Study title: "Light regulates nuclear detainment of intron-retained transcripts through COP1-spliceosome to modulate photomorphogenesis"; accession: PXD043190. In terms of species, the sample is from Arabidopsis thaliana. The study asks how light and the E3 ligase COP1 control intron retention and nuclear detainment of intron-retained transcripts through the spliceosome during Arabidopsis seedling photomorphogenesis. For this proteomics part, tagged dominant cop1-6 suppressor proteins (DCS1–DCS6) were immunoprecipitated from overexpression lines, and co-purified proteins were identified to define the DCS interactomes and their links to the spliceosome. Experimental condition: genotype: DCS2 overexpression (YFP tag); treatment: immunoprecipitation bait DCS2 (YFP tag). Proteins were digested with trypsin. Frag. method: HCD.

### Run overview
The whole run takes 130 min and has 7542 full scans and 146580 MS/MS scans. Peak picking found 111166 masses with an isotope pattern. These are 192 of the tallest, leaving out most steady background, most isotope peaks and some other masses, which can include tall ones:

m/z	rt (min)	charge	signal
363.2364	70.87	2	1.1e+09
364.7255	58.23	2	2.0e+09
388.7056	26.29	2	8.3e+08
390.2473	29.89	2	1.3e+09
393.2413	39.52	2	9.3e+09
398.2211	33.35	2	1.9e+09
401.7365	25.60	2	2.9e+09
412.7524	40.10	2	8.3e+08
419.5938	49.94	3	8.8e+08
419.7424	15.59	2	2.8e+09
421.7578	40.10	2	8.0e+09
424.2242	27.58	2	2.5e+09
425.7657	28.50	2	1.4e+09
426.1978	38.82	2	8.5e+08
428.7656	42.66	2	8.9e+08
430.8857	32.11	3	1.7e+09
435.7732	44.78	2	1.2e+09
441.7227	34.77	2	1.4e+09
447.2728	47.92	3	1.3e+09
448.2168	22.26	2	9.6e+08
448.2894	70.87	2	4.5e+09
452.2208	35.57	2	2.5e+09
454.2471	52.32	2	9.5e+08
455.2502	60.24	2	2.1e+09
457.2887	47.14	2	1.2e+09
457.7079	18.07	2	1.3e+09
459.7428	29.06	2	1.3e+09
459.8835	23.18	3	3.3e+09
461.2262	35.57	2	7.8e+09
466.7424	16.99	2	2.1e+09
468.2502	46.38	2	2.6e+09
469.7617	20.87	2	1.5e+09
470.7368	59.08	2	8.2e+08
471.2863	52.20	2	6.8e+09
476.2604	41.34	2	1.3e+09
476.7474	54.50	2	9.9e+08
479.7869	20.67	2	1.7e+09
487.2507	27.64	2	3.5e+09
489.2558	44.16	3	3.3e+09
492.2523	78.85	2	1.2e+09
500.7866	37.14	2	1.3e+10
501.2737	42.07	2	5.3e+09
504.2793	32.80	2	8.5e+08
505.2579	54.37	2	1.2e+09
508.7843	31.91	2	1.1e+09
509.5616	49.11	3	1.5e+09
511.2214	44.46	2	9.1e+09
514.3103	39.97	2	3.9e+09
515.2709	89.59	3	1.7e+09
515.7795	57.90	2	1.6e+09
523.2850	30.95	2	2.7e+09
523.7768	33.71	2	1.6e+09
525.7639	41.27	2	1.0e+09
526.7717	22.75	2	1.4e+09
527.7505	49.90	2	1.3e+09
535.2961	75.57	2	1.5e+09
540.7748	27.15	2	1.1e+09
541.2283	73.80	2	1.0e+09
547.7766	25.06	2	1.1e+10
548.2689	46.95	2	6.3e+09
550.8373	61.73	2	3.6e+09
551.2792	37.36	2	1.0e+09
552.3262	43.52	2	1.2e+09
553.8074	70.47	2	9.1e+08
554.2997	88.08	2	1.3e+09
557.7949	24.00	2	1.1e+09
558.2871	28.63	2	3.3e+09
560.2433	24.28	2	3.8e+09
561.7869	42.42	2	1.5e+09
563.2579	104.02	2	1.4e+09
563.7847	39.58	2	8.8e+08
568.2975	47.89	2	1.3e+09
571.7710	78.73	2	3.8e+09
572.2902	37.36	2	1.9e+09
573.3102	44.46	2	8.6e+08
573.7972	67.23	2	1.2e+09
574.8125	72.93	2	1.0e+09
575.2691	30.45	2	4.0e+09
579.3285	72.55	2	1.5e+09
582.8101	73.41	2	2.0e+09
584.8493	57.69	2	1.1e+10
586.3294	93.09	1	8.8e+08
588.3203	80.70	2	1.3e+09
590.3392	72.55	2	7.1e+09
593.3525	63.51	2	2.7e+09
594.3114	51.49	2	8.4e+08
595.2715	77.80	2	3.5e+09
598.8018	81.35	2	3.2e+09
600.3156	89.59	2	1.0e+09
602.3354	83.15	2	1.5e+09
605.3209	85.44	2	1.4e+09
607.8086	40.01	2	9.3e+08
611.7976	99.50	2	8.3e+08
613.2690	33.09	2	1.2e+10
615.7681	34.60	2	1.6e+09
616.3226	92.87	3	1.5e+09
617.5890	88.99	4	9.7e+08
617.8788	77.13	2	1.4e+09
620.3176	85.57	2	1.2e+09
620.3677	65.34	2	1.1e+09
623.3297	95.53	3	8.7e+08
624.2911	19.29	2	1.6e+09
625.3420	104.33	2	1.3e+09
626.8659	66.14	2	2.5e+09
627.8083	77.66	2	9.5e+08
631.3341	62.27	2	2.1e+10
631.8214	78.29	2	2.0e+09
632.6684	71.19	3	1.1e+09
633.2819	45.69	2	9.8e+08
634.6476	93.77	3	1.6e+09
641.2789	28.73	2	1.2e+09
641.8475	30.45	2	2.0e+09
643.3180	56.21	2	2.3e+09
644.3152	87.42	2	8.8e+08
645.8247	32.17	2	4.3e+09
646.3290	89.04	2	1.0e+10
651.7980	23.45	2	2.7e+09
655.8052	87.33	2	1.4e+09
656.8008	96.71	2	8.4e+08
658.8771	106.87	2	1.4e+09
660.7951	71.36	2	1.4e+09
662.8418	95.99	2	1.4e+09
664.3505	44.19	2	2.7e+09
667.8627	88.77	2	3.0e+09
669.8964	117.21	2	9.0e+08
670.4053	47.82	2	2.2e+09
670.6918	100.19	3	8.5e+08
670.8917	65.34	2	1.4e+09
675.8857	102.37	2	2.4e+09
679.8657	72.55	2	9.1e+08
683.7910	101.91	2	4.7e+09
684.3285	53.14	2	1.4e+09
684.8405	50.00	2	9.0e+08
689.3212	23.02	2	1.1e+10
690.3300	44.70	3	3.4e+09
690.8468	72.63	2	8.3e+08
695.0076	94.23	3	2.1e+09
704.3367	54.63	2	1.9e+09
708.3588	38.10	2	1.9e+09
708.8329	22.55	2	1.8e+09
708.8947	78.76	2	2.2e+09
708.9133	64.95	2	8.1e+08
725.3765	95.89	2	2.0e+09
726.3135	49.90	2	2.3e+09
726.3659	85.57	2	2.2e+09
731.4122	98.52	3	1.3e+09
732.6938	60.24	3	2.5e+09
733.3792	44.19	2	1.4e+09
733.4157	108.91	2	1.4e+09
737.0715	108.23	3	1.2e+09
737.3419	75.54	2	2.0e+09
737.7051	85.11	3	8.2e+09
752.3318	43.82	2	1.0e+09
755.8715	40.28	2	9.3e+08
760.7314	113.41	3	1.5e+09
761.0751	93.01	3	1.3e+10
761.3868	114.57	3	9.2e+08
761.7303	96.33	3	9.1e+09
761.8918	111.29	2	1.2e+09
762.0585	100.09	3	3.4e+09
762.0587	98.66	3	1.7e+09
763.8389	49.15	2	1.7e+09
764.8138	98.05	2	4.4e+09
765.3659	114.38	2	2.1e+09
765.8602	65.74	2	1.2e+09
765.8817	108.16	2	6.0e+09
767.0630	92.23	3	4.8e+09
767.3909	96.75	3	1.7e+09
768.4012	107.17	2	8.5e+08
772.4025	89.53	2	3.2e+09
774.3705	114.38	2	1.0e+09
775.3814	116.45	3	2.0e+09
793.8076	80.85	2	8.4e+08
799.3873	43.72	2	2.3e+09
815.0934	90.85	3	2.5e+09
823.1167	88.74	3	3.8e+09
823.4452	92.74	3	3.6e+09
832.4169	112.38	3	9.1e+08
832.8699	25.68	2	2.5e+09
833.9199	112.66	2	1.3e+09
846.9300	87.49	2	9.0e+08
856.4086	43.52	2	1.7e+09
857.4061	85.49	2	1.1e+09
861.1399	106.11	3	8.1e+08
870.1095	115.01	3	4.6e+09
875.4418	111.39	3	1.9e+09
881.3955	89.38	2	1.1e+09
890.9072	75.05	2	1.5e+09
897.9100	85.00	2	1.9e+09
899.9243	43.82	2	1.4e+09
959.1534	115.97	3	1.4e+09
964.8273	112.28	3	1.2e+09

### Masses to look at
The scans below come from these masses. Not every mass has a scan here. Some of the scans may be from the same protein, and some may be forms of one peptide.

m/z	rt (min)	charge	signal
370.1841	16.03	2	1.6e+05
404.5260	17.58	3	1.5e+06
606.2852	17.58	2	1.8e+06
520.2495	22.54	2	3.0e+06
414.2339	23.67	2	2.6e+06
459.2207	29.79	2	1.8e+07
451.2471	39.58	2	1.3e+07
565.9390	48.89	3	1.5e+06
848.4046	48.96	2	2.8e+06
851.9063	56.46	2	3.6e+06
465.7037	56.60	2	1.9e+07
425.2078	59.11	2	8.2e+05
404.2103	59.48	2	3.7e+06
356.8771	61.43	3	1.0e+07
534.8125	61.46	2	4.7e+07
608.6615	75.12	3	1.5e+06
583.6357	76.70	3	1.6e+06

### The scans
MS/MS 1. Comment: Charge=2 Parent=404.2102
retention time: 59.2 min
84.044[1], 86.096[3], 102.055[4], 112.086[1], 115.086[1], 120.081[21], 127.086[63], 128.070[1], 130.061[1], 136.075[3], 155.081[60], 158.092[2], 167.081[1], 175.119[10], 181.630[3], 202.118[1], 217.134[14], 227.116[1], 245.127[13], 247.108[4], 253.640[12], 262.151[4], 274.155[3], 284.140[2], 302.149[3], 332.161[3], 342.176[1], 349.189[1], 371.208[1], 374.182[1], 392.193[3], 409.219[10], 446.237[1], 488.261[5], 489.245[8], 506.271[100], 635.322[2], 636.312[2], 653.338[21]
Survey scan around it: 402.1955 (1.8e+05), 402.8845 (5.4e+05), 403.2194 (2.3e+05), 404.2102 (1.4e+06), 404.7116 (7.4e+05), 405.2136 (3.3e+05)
Ion assignments:
- 112.086: immonium R-NH3
- 120.081: immonium F
- 127.086: a2
- 155.081: b2
- 158.092: y1-NH3
- 175.119: y1
- 245.127: y2-NH3
- 253.640: y4 2+
- 262.151: y2
- 274.155: a3
- 284.140: b3-H2O
- 302.149: b3
- 332.161: int. PFS
- 392.193: y3-NH3
- 409.219: y3
- 488.261: y4-H2O
- 489.245: y4-NH3
- 506.271: y4
- 636.312: y5-NH3
- 653.338: y5
Peptide call: GPFPFSR [confident]
Source protein: NADPH-dependent alkenal/one oxidoreductase, chloroplastic (AOR, Q9ZUC1)

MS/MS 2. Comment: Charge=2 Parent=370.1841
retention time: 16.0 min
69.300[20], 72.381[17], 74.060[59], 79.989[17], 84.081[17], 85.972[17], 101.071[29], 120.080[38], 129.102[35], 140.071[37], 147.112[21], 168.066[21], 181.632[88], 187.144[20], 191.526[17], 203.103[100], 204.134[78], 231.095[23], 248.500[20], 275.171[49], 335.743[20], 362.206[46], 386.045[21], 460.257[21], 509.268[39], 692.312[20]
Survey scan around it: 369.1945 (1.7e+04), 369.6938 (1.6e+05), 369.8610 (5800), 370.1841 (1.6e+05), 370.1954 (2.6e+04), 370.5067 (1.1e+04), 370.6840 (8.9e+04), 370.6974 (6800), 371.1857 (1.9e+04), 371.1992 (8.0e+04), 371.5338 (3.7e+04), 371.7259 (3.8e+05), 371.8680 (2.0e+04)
Ion assignments:
- 74.060: a1
- 84.081: immonium K-NH3
- 120.080: immonium F
- 129.102: y1-H2O
- 147.112: y1
- 203.103: a2
- 204.134: y2
- 231.095: b2
- 275.171: y3
- 362.206: y4
- 509.268: y5
Peptide call: TEFSAGK [confident]
Source protein: NADPH-dependent alkenal/one oxidoreductase, chloroplastic (AOR, Q9ZUC1)

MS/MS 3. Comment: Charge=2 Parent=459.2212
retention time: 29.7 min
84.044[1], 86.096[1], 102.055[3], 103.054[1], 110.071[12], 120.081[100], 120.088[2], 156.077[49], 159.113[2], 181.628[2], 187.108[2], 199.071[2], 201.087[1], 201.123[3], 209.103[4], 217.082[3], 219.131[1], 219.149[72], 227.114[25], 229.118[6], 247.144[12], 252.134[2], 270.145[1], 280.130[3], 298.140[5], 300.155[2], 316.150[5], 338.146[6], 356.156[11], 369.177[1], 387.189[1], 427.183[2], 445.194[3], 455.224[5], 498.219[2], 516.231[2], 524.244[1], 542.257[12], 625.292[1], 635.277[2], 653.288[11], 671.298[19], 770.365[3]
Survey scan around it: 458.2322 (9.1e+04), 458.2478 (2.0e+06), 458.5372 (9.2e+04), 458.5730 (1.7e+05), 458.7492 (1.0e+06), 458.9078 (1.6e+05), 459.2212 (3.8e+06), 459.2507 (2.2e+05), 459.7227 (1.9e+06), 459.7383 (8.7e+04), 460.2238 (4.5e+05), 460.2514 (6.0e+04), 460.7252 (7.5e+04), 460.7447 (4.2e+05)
Ion assignments:
- 84.044: immonium E-H2O
- 102.055: immonium E
- 110.071: immonium H
- 120.081: immonium F
- 156.077: y1
- 159.113: int. SV-CO
- 187.108: int. SV
- 199.071: int. ES-H2O
- 201.087: int. EA
- 201.123: int. VE-CO
- 209.103: y2-H2O
- 217.082: int. ES
- 219.149: a2
- 227.114: y2
- 229.118: int. VE
- 247.144: b2
- 298.140: int. VES-H2O
- 300.155: int. VEA
- 316.150: int. VES
- 338.146: y3-H2O
- 356.156: y3
- 387.189: int. SVEA
- 445.194: int. ESVE
- 455.224: y4
- 524.244: y5-H2O
- 542.257: y5
- 653.288: y6-H2O
- 671.298: y6
- 770.365: y7
Peptide call: FVESVEAH [confident]
Source protein: Large ribosomal subunit protein uL1c (RPL1, Q9LY66)

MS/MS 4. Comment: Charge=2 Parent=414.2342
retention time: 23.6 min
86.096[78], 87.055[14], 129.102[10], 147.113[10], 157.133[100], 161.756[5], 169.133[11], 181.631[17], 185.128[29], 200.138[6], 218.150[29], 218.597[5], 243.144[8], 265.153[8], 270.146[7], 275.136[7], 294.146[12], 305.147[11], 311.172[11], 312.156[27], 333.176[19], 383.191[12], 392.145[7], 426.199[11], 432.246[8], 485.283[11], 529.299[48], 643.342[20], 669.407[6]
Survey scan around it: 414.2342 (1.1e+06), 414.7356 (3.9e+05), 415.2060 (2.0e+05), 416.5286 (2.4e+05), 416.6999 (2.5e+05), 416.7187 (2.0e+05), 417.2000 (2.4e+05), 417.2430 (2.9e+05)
Ion assignments:
- 86.096: immonium L/I
- 87.055: immonium N
- 129.102: y1-H2O
- 147.113: y1
- 157.133: a2
- 185.128: b2
- 200.138: y2-H2O
- 218.150: y2
- 265.153: y5 2+
- 311.172: int. NPV
- 312.156: int. PVD
- 333.176: y3
- 383.191: int. PVDA
- 426.199: int. NPVD
- 432.246: y4
- 529.299: y5
- 643.342: y6
Peptide call: ALNPVDAK [confident]
Source protein: NADPH-dependent alkenal/one oxidoreductase, chloroplastic (AOR, Q9ZUC1)

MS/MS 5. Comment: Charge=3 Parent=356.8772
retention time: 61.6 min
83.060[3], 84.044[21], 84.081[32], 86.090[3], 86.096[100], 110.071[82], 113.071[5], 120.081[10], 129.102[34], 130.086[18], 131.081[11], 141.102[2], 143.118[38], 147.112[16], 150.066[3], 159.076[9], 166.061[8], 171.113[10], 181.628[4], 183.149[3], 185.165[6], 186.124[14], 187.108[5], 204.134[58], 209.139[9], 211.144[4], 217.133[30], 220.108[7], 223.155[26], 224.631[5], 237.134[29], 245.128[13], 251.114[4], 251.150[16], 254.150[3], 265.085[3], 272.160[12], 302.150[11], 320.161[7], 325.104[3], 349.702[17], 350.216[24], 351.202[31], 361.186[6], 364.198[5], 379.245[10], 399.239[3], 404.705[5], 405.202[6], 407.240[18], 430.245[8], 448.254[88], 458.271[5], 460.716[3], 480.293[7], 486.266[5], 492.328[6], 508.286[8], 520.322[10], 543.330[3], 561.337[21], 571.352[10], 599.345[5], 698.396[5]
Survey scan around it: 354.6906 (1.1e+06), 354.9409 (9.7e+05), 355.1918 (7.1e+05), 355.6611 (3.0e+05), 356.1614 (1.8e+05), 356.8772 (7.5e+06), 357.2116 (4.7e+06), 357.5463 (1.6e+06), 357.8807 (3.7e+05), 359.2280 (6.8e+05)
Ion assignments:
- 84.081: immonium K-NH3
- 86.096: immonium L/I
- 110.071: immonium H
- 120.081: immonium F
- 129.102: y1-H2O
- 130.086: y1-NH3
- 131.081: a2
- 143.118: int. GI-CO
- 147.112: y1
- 159.076: b2
- 171.113: int. GI
- 183.149: int. IP-CO
- 186.124: y2-H2O
- 187.108: y2-NH3
- 204.134: y2
- 209.139: int. VH-CO
- 211.144: int. IP
- 217.133: int. PF-CO
- 223.155: int. HI-CO
- 224.631: y4 2+
- 237.134: int. VH
- 245.128: int. PF
- 251.150: int. HI
- 254.150: b3-H2O
- 272.160: b3
- 302.150: int. PFG
- 349.702: y6 2+
- 350.216: int. IVH
- 351.202: y3
- 399.239: y7 2+
- 407.240: int. GIVH
- 430.245: y4-H2O
- 448.254: y4
- 480.293: a5
- 508.286: b5
- 561.337: y5
- 698.396: y6
Peptide call: TGIVHIPFGK [confident]
Source protein: Large ribosomal subunit protein uL1c (RPL1, Q9LY66)

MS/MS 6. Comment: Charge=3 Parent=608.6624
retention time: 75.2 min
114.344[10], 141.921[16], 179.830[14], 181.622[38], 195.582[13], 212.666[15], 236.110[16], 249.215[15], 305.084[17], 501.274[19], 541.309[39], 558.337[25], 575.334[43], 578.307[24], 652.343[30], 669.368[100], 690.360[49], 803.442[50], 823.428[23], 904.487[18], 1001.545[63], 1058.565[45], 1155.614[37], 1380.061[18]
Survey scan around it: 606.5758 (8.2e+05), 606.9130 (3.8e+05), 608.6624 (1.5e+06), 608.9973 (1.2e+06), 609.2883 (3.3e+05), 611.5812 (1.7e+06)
Ion assignments:
- 501.274: y8 2+
- 541.309: b6
- 575.334: y4
- 578.307: y10 2+
- 652.343: b7-NH3
- 669.368: b7
- 690.360: y5
- 803.442: y6
- 904.487: y7
- 1001.545: y8
- 1058.565: y9
- 1155.614: y10
Peptide call: KGVQGAQPGPTLDWLTR [likely]; or KGVQGAQPGPTLDWITR [unlikely]
These differ only by I and L, which have the same mass.
Source protein: PTI1-like tyrosine-protein kinase 2 (PTI12, O49339) (or a close relative)

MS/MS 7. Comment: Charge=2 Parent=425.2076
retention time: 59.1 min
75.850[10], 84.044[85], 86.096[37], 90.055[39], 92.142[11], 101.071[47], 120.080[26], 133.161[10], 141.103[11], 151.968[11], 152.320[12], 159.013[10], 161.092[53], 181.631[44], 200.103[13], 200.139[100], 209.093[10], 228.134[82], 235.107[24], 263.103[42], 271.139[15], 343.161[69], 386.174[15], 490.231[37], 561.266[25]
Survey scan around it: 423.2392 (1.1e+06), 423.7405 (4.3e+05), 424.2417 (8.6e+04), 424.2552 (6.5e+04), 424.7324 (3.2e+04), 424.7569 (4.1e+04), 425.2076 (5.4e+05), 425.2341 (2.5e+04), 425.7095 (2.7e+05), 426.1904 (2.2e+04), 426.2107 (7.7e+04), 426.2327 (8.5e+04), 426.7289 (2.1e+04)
Ion assignments:
- 84.044: immonium Q-NH3
- 86.096: immonium L/I
- 90.055: y1
- 101.071: immonium Q
- 120.080: immonium F
- 161.092: y2
- 200.103: int. AQ
- 200.139: a2
- 228.134: b2
- 235.107: int. DF-CO
- 263.103: int. DF
- 271.139: y3-H2O
- 343.161: b3
- 490.231: b4
- 561.266: b5
Peptide call: NIDFAQAA [confident]
Source protein: NADPH-dependent alkenal/one oxidoreductase, chloroplastic (AOR, Q9ZUC1)

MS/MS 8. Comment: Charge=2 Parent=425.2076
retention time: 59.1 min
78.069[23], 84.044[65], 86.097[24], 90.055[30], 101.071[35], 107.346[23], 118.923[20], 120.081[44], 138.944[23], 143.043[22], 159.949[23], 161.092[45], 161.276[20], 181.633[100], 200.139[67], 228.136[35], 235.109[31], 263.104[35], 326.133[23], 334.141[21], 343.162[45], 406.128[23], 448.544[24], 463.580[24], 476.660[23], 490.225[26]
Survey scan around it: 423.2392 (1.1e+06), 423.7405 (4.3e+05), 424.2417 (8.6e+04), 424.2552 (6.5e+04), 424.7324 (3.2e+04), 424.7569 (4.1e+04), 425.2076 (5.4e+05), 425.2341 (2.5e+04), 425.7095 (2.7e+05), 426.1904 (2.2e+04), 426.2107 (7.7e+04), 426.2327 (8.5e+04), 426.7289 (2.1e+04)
The same precursor as scan 7 and at about the same time. Shared peaks include scan 7's b2, b3, b4, y1 and y2.
Ion assignments:
- 84.044: immonium Q-NH3
- 86.097: immonium L/I
- 90.055: y1
- 101.071: immonium Q
- 120.081: immonium F
- 161.092: y2
- 200.139: a2
- 228.136: b2
- 326.133: b3-NH3
- 334.141: int. DFA
- 343.162: b3
- 490.225: b4
Peptide call: NIDFAQAA [confident]
Source protein: NADPH-dependent alkenal/one oxidoreductase, chloroplastic (AOR, Q9ZUC1)

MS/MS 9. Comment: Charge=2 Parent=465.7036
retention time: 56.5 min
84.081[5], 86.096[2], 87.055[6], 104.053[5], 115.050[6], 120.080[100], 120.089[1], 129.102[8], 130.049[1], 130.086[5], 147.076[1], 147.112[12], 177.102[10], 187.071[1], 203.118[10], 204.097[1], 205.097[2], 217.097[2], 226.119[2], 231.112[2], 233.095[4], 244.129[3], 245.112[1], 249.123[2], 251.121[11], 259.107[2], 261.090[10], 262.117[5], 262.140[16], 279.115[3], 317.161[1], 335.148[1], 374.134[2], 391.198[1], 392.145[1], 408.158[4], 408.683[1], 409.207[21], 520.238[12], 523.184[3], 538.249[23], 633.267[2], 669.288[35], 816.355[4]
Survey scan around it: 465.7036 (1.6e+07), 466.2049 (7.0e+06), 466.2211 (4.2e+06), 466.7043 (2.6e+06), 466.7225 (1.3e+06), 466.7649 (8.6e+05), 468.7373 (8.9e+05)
Ion assignments:
- 84.081: immonium K-NH3
- 87.055: a2
- 104.053: immonium M
- 115.050: b2
- 120.080: immonium F
- 129.102: y1-H2O
- 130.086: y1-NH3
- 147.112: y1
- 177.102: int. GF-CO
- 205.097: int. GF
- 233.095: int. ME-CO
- 244.129: y2-H2O
- 245.112: y2-NH3
- 251.121: int. FM-CO
- 261.090: int. ME
- 262.117: b3
- 262.140: y2
- 279.115: int. FM
- 335.148: y5 2+
- 374.134: int. EFD-H2O
- 391.198: y3-H2O
- 392.145: int. EFD
- 408.158: int. FME
- 408.683: y6 2+
- 409.207: y3
- 520.238: y4-H2O
- 523.184: int. MEFD
- 538.249: y4
- 669.288: y5
- 816.355: y6
Peptide call: GGFMEFDK [confident]
Source protein: Large ribosomal subunit protein uL1c (RPL1, Q9LY66)

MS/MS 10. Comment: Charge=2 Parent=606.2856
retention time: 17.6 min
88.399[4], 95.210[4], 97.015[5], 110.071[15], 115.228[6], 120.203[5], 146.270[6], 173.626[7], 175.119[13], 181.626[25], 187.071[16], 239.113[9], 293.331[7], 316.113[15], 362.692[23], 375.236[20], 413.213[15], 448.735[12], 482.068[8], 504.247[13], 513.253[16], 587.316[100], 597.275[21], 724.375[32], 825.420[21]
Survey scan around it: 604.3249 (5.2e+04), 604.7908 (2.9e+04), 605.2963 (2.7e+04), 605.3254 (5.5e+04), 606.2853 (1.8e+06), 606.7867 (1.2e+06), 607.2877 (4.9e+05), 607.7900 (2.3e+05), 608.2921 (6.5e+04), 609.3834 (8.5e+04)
Ion assignments:
- 110.071: immonium H
- 175.119: y1
- 187.071: b2
- 239.113: int. TH
- 316.113: b3
- 362.692: y6 2+
- 375.236: y3
- 413.213: y7 2+
- 448.735: y8 2+
- 504.247: y9-H2O 2+
- 513.253: y9 2+
- 587.316: y5
- 597.275: p-H2O 2+
- 724.375: y6
- 825.420: y7
Peptide call: ADEATHPDSIR [confident]
Source protein: Aquaporin TIP3-1 (TIP3-1, P26587) (or a close relative)

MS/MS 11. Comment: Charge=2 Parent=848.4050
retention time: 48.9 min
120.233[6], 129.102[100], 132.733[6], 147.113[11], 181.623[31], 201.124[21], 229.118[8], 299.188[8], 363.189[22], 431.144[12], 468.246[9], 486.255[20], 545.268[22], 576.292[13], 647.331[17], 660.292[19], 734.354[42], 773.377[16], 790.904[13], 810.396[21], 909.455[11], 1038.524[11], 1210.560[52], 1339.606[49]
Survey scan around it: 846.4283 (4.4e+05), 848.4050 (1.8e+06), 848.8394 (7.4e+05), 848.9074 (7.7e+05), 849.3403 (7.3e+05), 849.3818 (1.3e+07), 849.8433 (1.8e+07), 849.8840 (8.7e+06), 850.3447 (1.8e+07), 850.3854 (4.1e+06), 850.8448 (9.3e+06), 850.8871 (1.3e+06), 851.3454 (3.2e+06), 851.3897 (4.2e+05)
Ion assignments:
- 129.102: y1-H2O
- 147.113: y1
- 201.124: a2
- 229.118: b2
- 363.189: y3
- 431.144: int. EGDE
- 468.246: b4-H2O
- 486.255: b4
- 576.292: y5
- 647.331: y6
- 734.354: y13 2+
- 790.904: y14 2+
- 810.396: y7
- 909.455: y8
- 1038.524: y9
- 1210.560: y11
- 1339.606: y12
Peptide call: DLKEGDEVYANVSEK [confident]
Source protein: NADPH-dependent alkenal/one oxidoreductase, chloroplastic (AOR, Q9ZUC1)

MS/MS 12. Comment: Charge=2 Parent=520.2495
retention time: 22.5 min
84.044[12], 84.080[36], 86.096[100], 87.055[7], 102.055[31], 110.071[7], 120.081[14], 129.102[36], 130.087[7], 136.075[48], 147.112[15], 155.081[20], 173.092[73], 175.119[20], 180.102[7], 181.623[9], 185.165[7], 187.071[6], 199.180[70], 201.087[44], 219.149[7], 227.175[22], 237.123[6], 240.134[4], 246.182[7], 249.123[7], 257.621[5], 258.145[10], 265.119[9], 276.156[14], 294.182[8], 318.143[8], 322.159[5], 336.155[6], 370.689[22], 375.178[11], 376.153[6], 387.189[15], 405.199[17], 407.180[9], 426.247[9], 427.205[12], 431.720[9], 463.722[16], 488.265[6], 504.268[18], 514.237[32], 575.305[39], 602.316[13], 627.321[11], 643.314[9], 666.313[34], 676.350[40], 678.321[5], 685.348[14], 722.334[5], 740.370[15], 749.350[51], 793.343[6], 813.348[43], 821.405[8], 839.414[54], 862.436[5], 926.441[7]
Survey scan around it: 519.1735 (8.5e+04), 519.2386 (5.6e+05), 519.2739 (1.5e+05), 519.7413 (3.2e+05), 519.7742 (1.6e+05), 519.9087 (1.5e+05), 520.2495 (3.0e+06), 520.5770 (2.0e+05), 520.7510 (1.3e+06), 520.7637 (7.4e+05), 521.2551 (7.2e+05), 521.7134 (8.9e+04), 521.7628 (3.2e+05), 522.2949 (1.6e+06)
Ion assignments:
- 84.044: immonium E-H2O
- 84.080: immonium K-NH3
- 102.055: immonium E
- 129.102: y1-H2O
- 130.087: y1-NH3
- 136.075: immonium Y
- 147.112: y1
- 173.092: a2
- 201.087: b2
- 258.145: y2-H2O
- 276.156: y2
- 336.155: a3
- 387.189: y3-H2O
- 405.199: y3
- 504.268: y4
- 575.305: y5
- 676.350: y6
- 821.405: y7-H2O
- 839.414: y7
Peptide call: AEYTAVEEK [confident]
Source protein: NADPH-dependent alkenal/one oxidoreductase, chloroplastic (AOR, Q9ZUC1)

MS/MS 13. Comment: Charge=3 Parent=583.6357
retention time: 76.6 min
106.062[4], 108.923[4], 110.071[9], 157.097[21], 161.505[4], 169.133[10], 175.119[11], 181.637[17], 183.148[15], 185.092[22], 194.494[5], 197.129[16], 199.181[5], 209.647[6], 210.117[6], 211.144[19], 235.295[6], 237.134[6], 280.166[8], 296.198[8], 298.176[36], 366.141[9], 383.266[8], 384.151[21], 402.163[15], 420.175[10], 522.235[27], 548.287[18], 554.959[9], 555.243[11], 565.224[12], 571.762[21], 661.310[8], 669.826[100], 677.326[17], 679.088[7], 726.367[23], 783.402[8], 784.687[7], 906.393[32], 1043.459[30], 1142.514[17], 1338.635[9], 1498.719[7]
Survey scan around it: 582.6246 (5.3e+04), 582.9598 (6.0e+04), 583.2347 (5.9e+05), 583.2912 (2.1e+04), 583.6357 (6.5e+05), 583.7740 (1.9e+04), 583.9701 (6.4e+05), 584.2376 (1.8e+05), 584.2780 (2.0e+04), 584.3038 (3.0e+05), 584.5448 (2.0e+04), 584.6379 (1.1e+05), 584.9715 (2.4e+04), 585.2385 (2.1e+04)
Ion assignments:
- 110.071: immonium H
- 157.097: a2
- 169.133: int. PV-CO
- 175.119: y1
- 183.148: int. PL-CO
- 185.092: b2
- 197.129: int. PV
- 211.144: int. PL
- 237.134: int. VH
- 280.166: b3-H2O
- 296.198: int. PVV
- 298.176: b3
- 522.235: y8 2+
- 548.287: y4
- 571.762: y9 2+
- 661.310: y11-NH3 2+
- 669.826: y11 2+
- 677.326: y5
- 726.367: y12 2+
- 906.393: y7
- 1043.459: y8
- 1142.514: y9
- 1338.635: y11
Peptide call: SPLLPVVHNDEPFER [confident]
Source protein: Tonoplast dicarboxylate transporter (TDT, Q8LG88)

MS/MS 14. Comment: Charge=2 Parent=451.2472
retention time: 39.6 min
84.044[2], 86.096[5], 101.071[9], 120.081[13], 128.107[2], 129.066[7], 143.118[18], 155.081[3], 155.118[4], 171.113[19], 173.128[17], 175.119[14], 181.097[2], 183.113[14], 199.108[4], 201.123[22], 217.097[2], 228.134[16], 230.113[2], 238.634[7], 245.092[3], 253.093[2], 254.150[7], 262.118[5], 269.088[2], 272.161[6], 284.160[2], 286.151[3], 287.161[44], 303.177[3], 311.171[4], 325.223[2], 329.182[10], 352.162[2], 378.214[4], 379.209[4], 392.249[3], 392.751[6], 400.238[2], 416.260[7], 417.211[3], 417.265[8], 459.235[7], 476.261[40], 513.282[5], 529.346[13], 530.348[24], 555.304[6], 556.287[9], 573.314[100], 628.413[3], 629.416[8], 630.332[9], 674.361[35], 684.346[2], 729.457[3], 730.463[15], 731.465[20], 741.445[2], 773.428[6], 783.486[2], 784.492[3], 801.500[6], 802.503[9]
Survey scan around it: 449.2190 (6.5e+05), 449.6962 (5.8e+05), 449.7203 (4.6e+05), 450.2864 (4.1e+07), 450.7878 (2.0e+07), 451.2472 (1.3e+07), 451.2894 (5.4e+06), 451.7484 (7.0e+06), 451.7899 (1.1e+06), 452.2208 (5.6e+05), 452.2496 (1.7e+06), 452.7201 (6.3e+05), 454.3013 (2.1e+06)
Ion assignments:
- 101.071: a2
- 120.081: immonium F
- 129.066: b2
- 143.118: int. AV-CO
- 155.081: int. PG
- 171.113: int. AV
- 173.128: int. VT-CO
- 175.119: y1
- 181.097: int. TP-H2O
- 183.113: int. VT-H2O
- 199.108: int. TP
- 201.123: int. VT
- 228.134: b3
- 238.634: y4 2+
- 254.150: int. AVT-H2O
- 272.161: int. AVT
- 287.161: y5 2+
- 311.171: b4-H2O
- 329.182: b4
- 378.214: y7-H2O 2+
- 379.209: y3
- 459.235: y4-NH3
- 476.261: y4
- 556.287: y5-NH3
- 573.314: y5
- 674.361: y6
- 773.428: y7
Peptide call: GAVTPPGFR [confident]
Source protein: NADPH-dependent alkenal/one oxidoreductase, chloroplastic (AOR, Q9ZUC1)

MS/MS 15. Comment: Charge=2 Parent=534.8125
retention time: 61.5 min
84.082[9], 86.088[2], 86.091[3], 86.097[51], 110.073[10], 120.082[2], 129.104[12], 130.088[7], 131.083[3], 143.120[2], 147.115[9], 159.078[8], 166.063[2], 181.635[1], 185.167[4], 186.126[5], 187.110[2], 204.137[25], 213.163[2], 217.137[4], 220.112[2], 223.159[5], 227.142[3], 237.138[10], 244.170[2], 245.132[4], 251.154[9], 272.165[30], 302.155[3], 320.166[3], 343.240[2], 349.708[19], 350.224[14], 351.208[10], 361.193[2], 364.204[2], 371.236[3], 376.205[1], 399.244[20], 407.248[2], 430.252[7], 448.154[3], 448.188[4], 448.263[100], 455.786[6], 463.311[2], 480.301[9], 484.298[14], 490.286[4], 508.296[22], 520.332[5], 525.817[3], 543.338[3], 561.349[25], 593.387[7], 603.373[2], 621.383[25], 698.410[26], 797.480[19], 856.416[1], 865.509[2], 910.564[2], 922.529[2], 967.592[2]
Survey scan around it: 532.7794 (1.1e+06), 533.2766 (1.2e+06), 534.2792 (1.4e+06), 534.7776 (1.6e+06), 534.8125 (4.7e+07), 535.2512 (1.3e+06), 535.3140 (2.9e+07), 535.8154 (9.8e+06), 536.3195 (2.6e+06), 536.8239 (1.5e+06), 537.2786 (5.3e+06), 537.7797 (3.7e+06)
The same neutral mass as scan 5, in a different charge state and at about the same time. The peaks in common include that scan's y1, y2, y3, y4, y5, y6, y6 2+ and y7 2+.
Ion assignments:
- 84.082: immonium K-NH3
- 86.097: immonium L/I
- 110.073: immonium H
- 120.082: immonium F
- 129.104: y1-H2O
- 130.088: y1-NH3
- 131.083: a2
- 147.115: y1
- 159.078: b2
- 185.167: int. IV-CO
- 186.126: y2-H2O
- 187.110: y2-NH3
- 204.137: y2
- 213.163: int. IV
- 217.137: int. PF-CO
- 223.159: int. HI-CO
- 237.138: int. VH
- 244.170: a3
- 245.132: int. PF
- 251.154: int. HI
- 272.165: b3
- 302.155: int. PFG
- 343.240: a4
- 349.708: y6 2+
- 350.224: int. IVH
- 351.208: y3
- 371.236: b4
- 399.244: y7 2+
- 407.248: int. GIVH
- 430.252: y4-H2O
- 448.263: y4
- 455.786: y8 2+
- 463.311: int. IVHI
- 480.301: a5
- 484.298: y9 2+
- 490.286: b5-H2O
- 508.296: b5
- 525.817: p-H2O 2+
- 561.349: y5
- 593.387: a6
- 603.373: b6-H2O
- 621.383: b6
- 698.410: y6
- 797.480: y7
- 865.509: b8
- 910.564: y8
- 922.529: b9
- 967.592: y9
Peptide call: TGIVHIPFGK [confident]
Source protein: Large ribosomal subunit protein uL1c (RPL1, Q9LY66)

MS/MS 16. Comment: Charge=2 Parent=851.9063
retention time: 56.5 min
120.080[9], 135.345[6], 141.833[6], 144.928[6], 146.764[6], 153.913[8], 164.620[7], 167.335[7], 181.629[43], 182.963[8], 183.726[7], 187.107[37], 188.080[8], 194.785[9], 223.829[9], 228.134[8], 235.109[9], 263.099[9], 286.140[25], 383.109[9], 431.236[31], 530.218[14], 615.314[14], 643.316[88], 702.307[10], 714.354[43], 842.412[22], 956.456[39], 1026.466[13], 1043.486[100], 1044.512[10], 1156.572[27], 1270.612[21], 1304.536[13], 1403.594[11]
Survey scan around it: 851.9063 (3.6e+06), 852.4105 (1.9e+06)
Ion assignments:
- 120.080: immonium F
- 228.134: int. NL
- 286.140: b3
- 431.236: y4
- 643.316: y6
- 714.354: y7
- 842.412: y8
- 956.456: y9
- 1026.466: y10-NH3
- 1043.486: y10
- 1156.572: y11
- 1270.612: y12
Peptide call: VADFNLSNQAPDNAAR [confident]
Source protein: PTI1-like tyrosine-protein kinase 2 (PTI12, O49339)

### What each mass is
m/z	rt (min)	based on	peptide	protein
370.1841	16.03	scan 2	TEFSAGK	AOR
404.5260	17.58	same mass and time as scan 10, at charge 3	ADEATHPDSIR	TIP3-1 (or a close relative)
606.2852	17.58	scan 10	ADEATHPDSIR	TIP3-1 (or a close relative)
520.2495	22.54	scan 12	AEYTAVEEK	AOR
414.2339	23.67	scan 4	ALNPVDAK	AOR
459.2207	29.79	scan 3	FVESVEAH	RPL1
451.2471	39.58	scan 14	GAVTPPGFR	AOR
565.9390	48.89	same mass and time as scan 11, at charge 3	DLKEGDEVYANVSEK	AOR
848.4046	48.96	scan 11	DLKEGDEVYANVSEK	AOR
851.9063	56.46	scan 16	VADFNLSNQAPDNAAR	PTI12
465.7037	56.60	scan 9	GGFMEFDK	RPL1
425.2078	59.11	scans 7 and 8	NIDFAQAA	AOR
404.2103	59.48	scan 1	GPFPFSR	AOR
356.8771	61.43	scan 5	TGIVHIPFGK	RPL1
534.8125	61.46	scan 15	TGIVHIPFGK	RPL1
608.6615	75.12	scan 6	KGVQGAQPGPTLDWLTR (I or L uncertain)	PTI12 (or a close relative)
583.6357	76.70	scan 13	SPLLPVVHNDEPFER	TDT

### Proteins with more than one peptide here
- Scans 1, 2, 4, 7, 8, 11, 12 and 14: 7 peptides of NADPH-dependent alkenal/one oxidoreductase, chloroplastic (AOR, Q9ZUC1). These scans cover residues 116-123, 157-171, 183-191, 199-206, 222-228, 319-327 and 357-363 of its 386 residues.
- Scans 3, 5, 9 and 15: 3 peptides of Large ribosomal subunit protein uL1c (RPL1, Q9LY66). These scans cover residues 146-153, 214-221 and 276-285 of its 346 residues.
- Scans 6 and 16: 2 peptides of PTI1-like tyrosine-protein kinase 2 (PTI12, O49339). These scans cover residues 161-177 and 219-234 of its 366 residues. 1 of the peptides could also come from a close relative.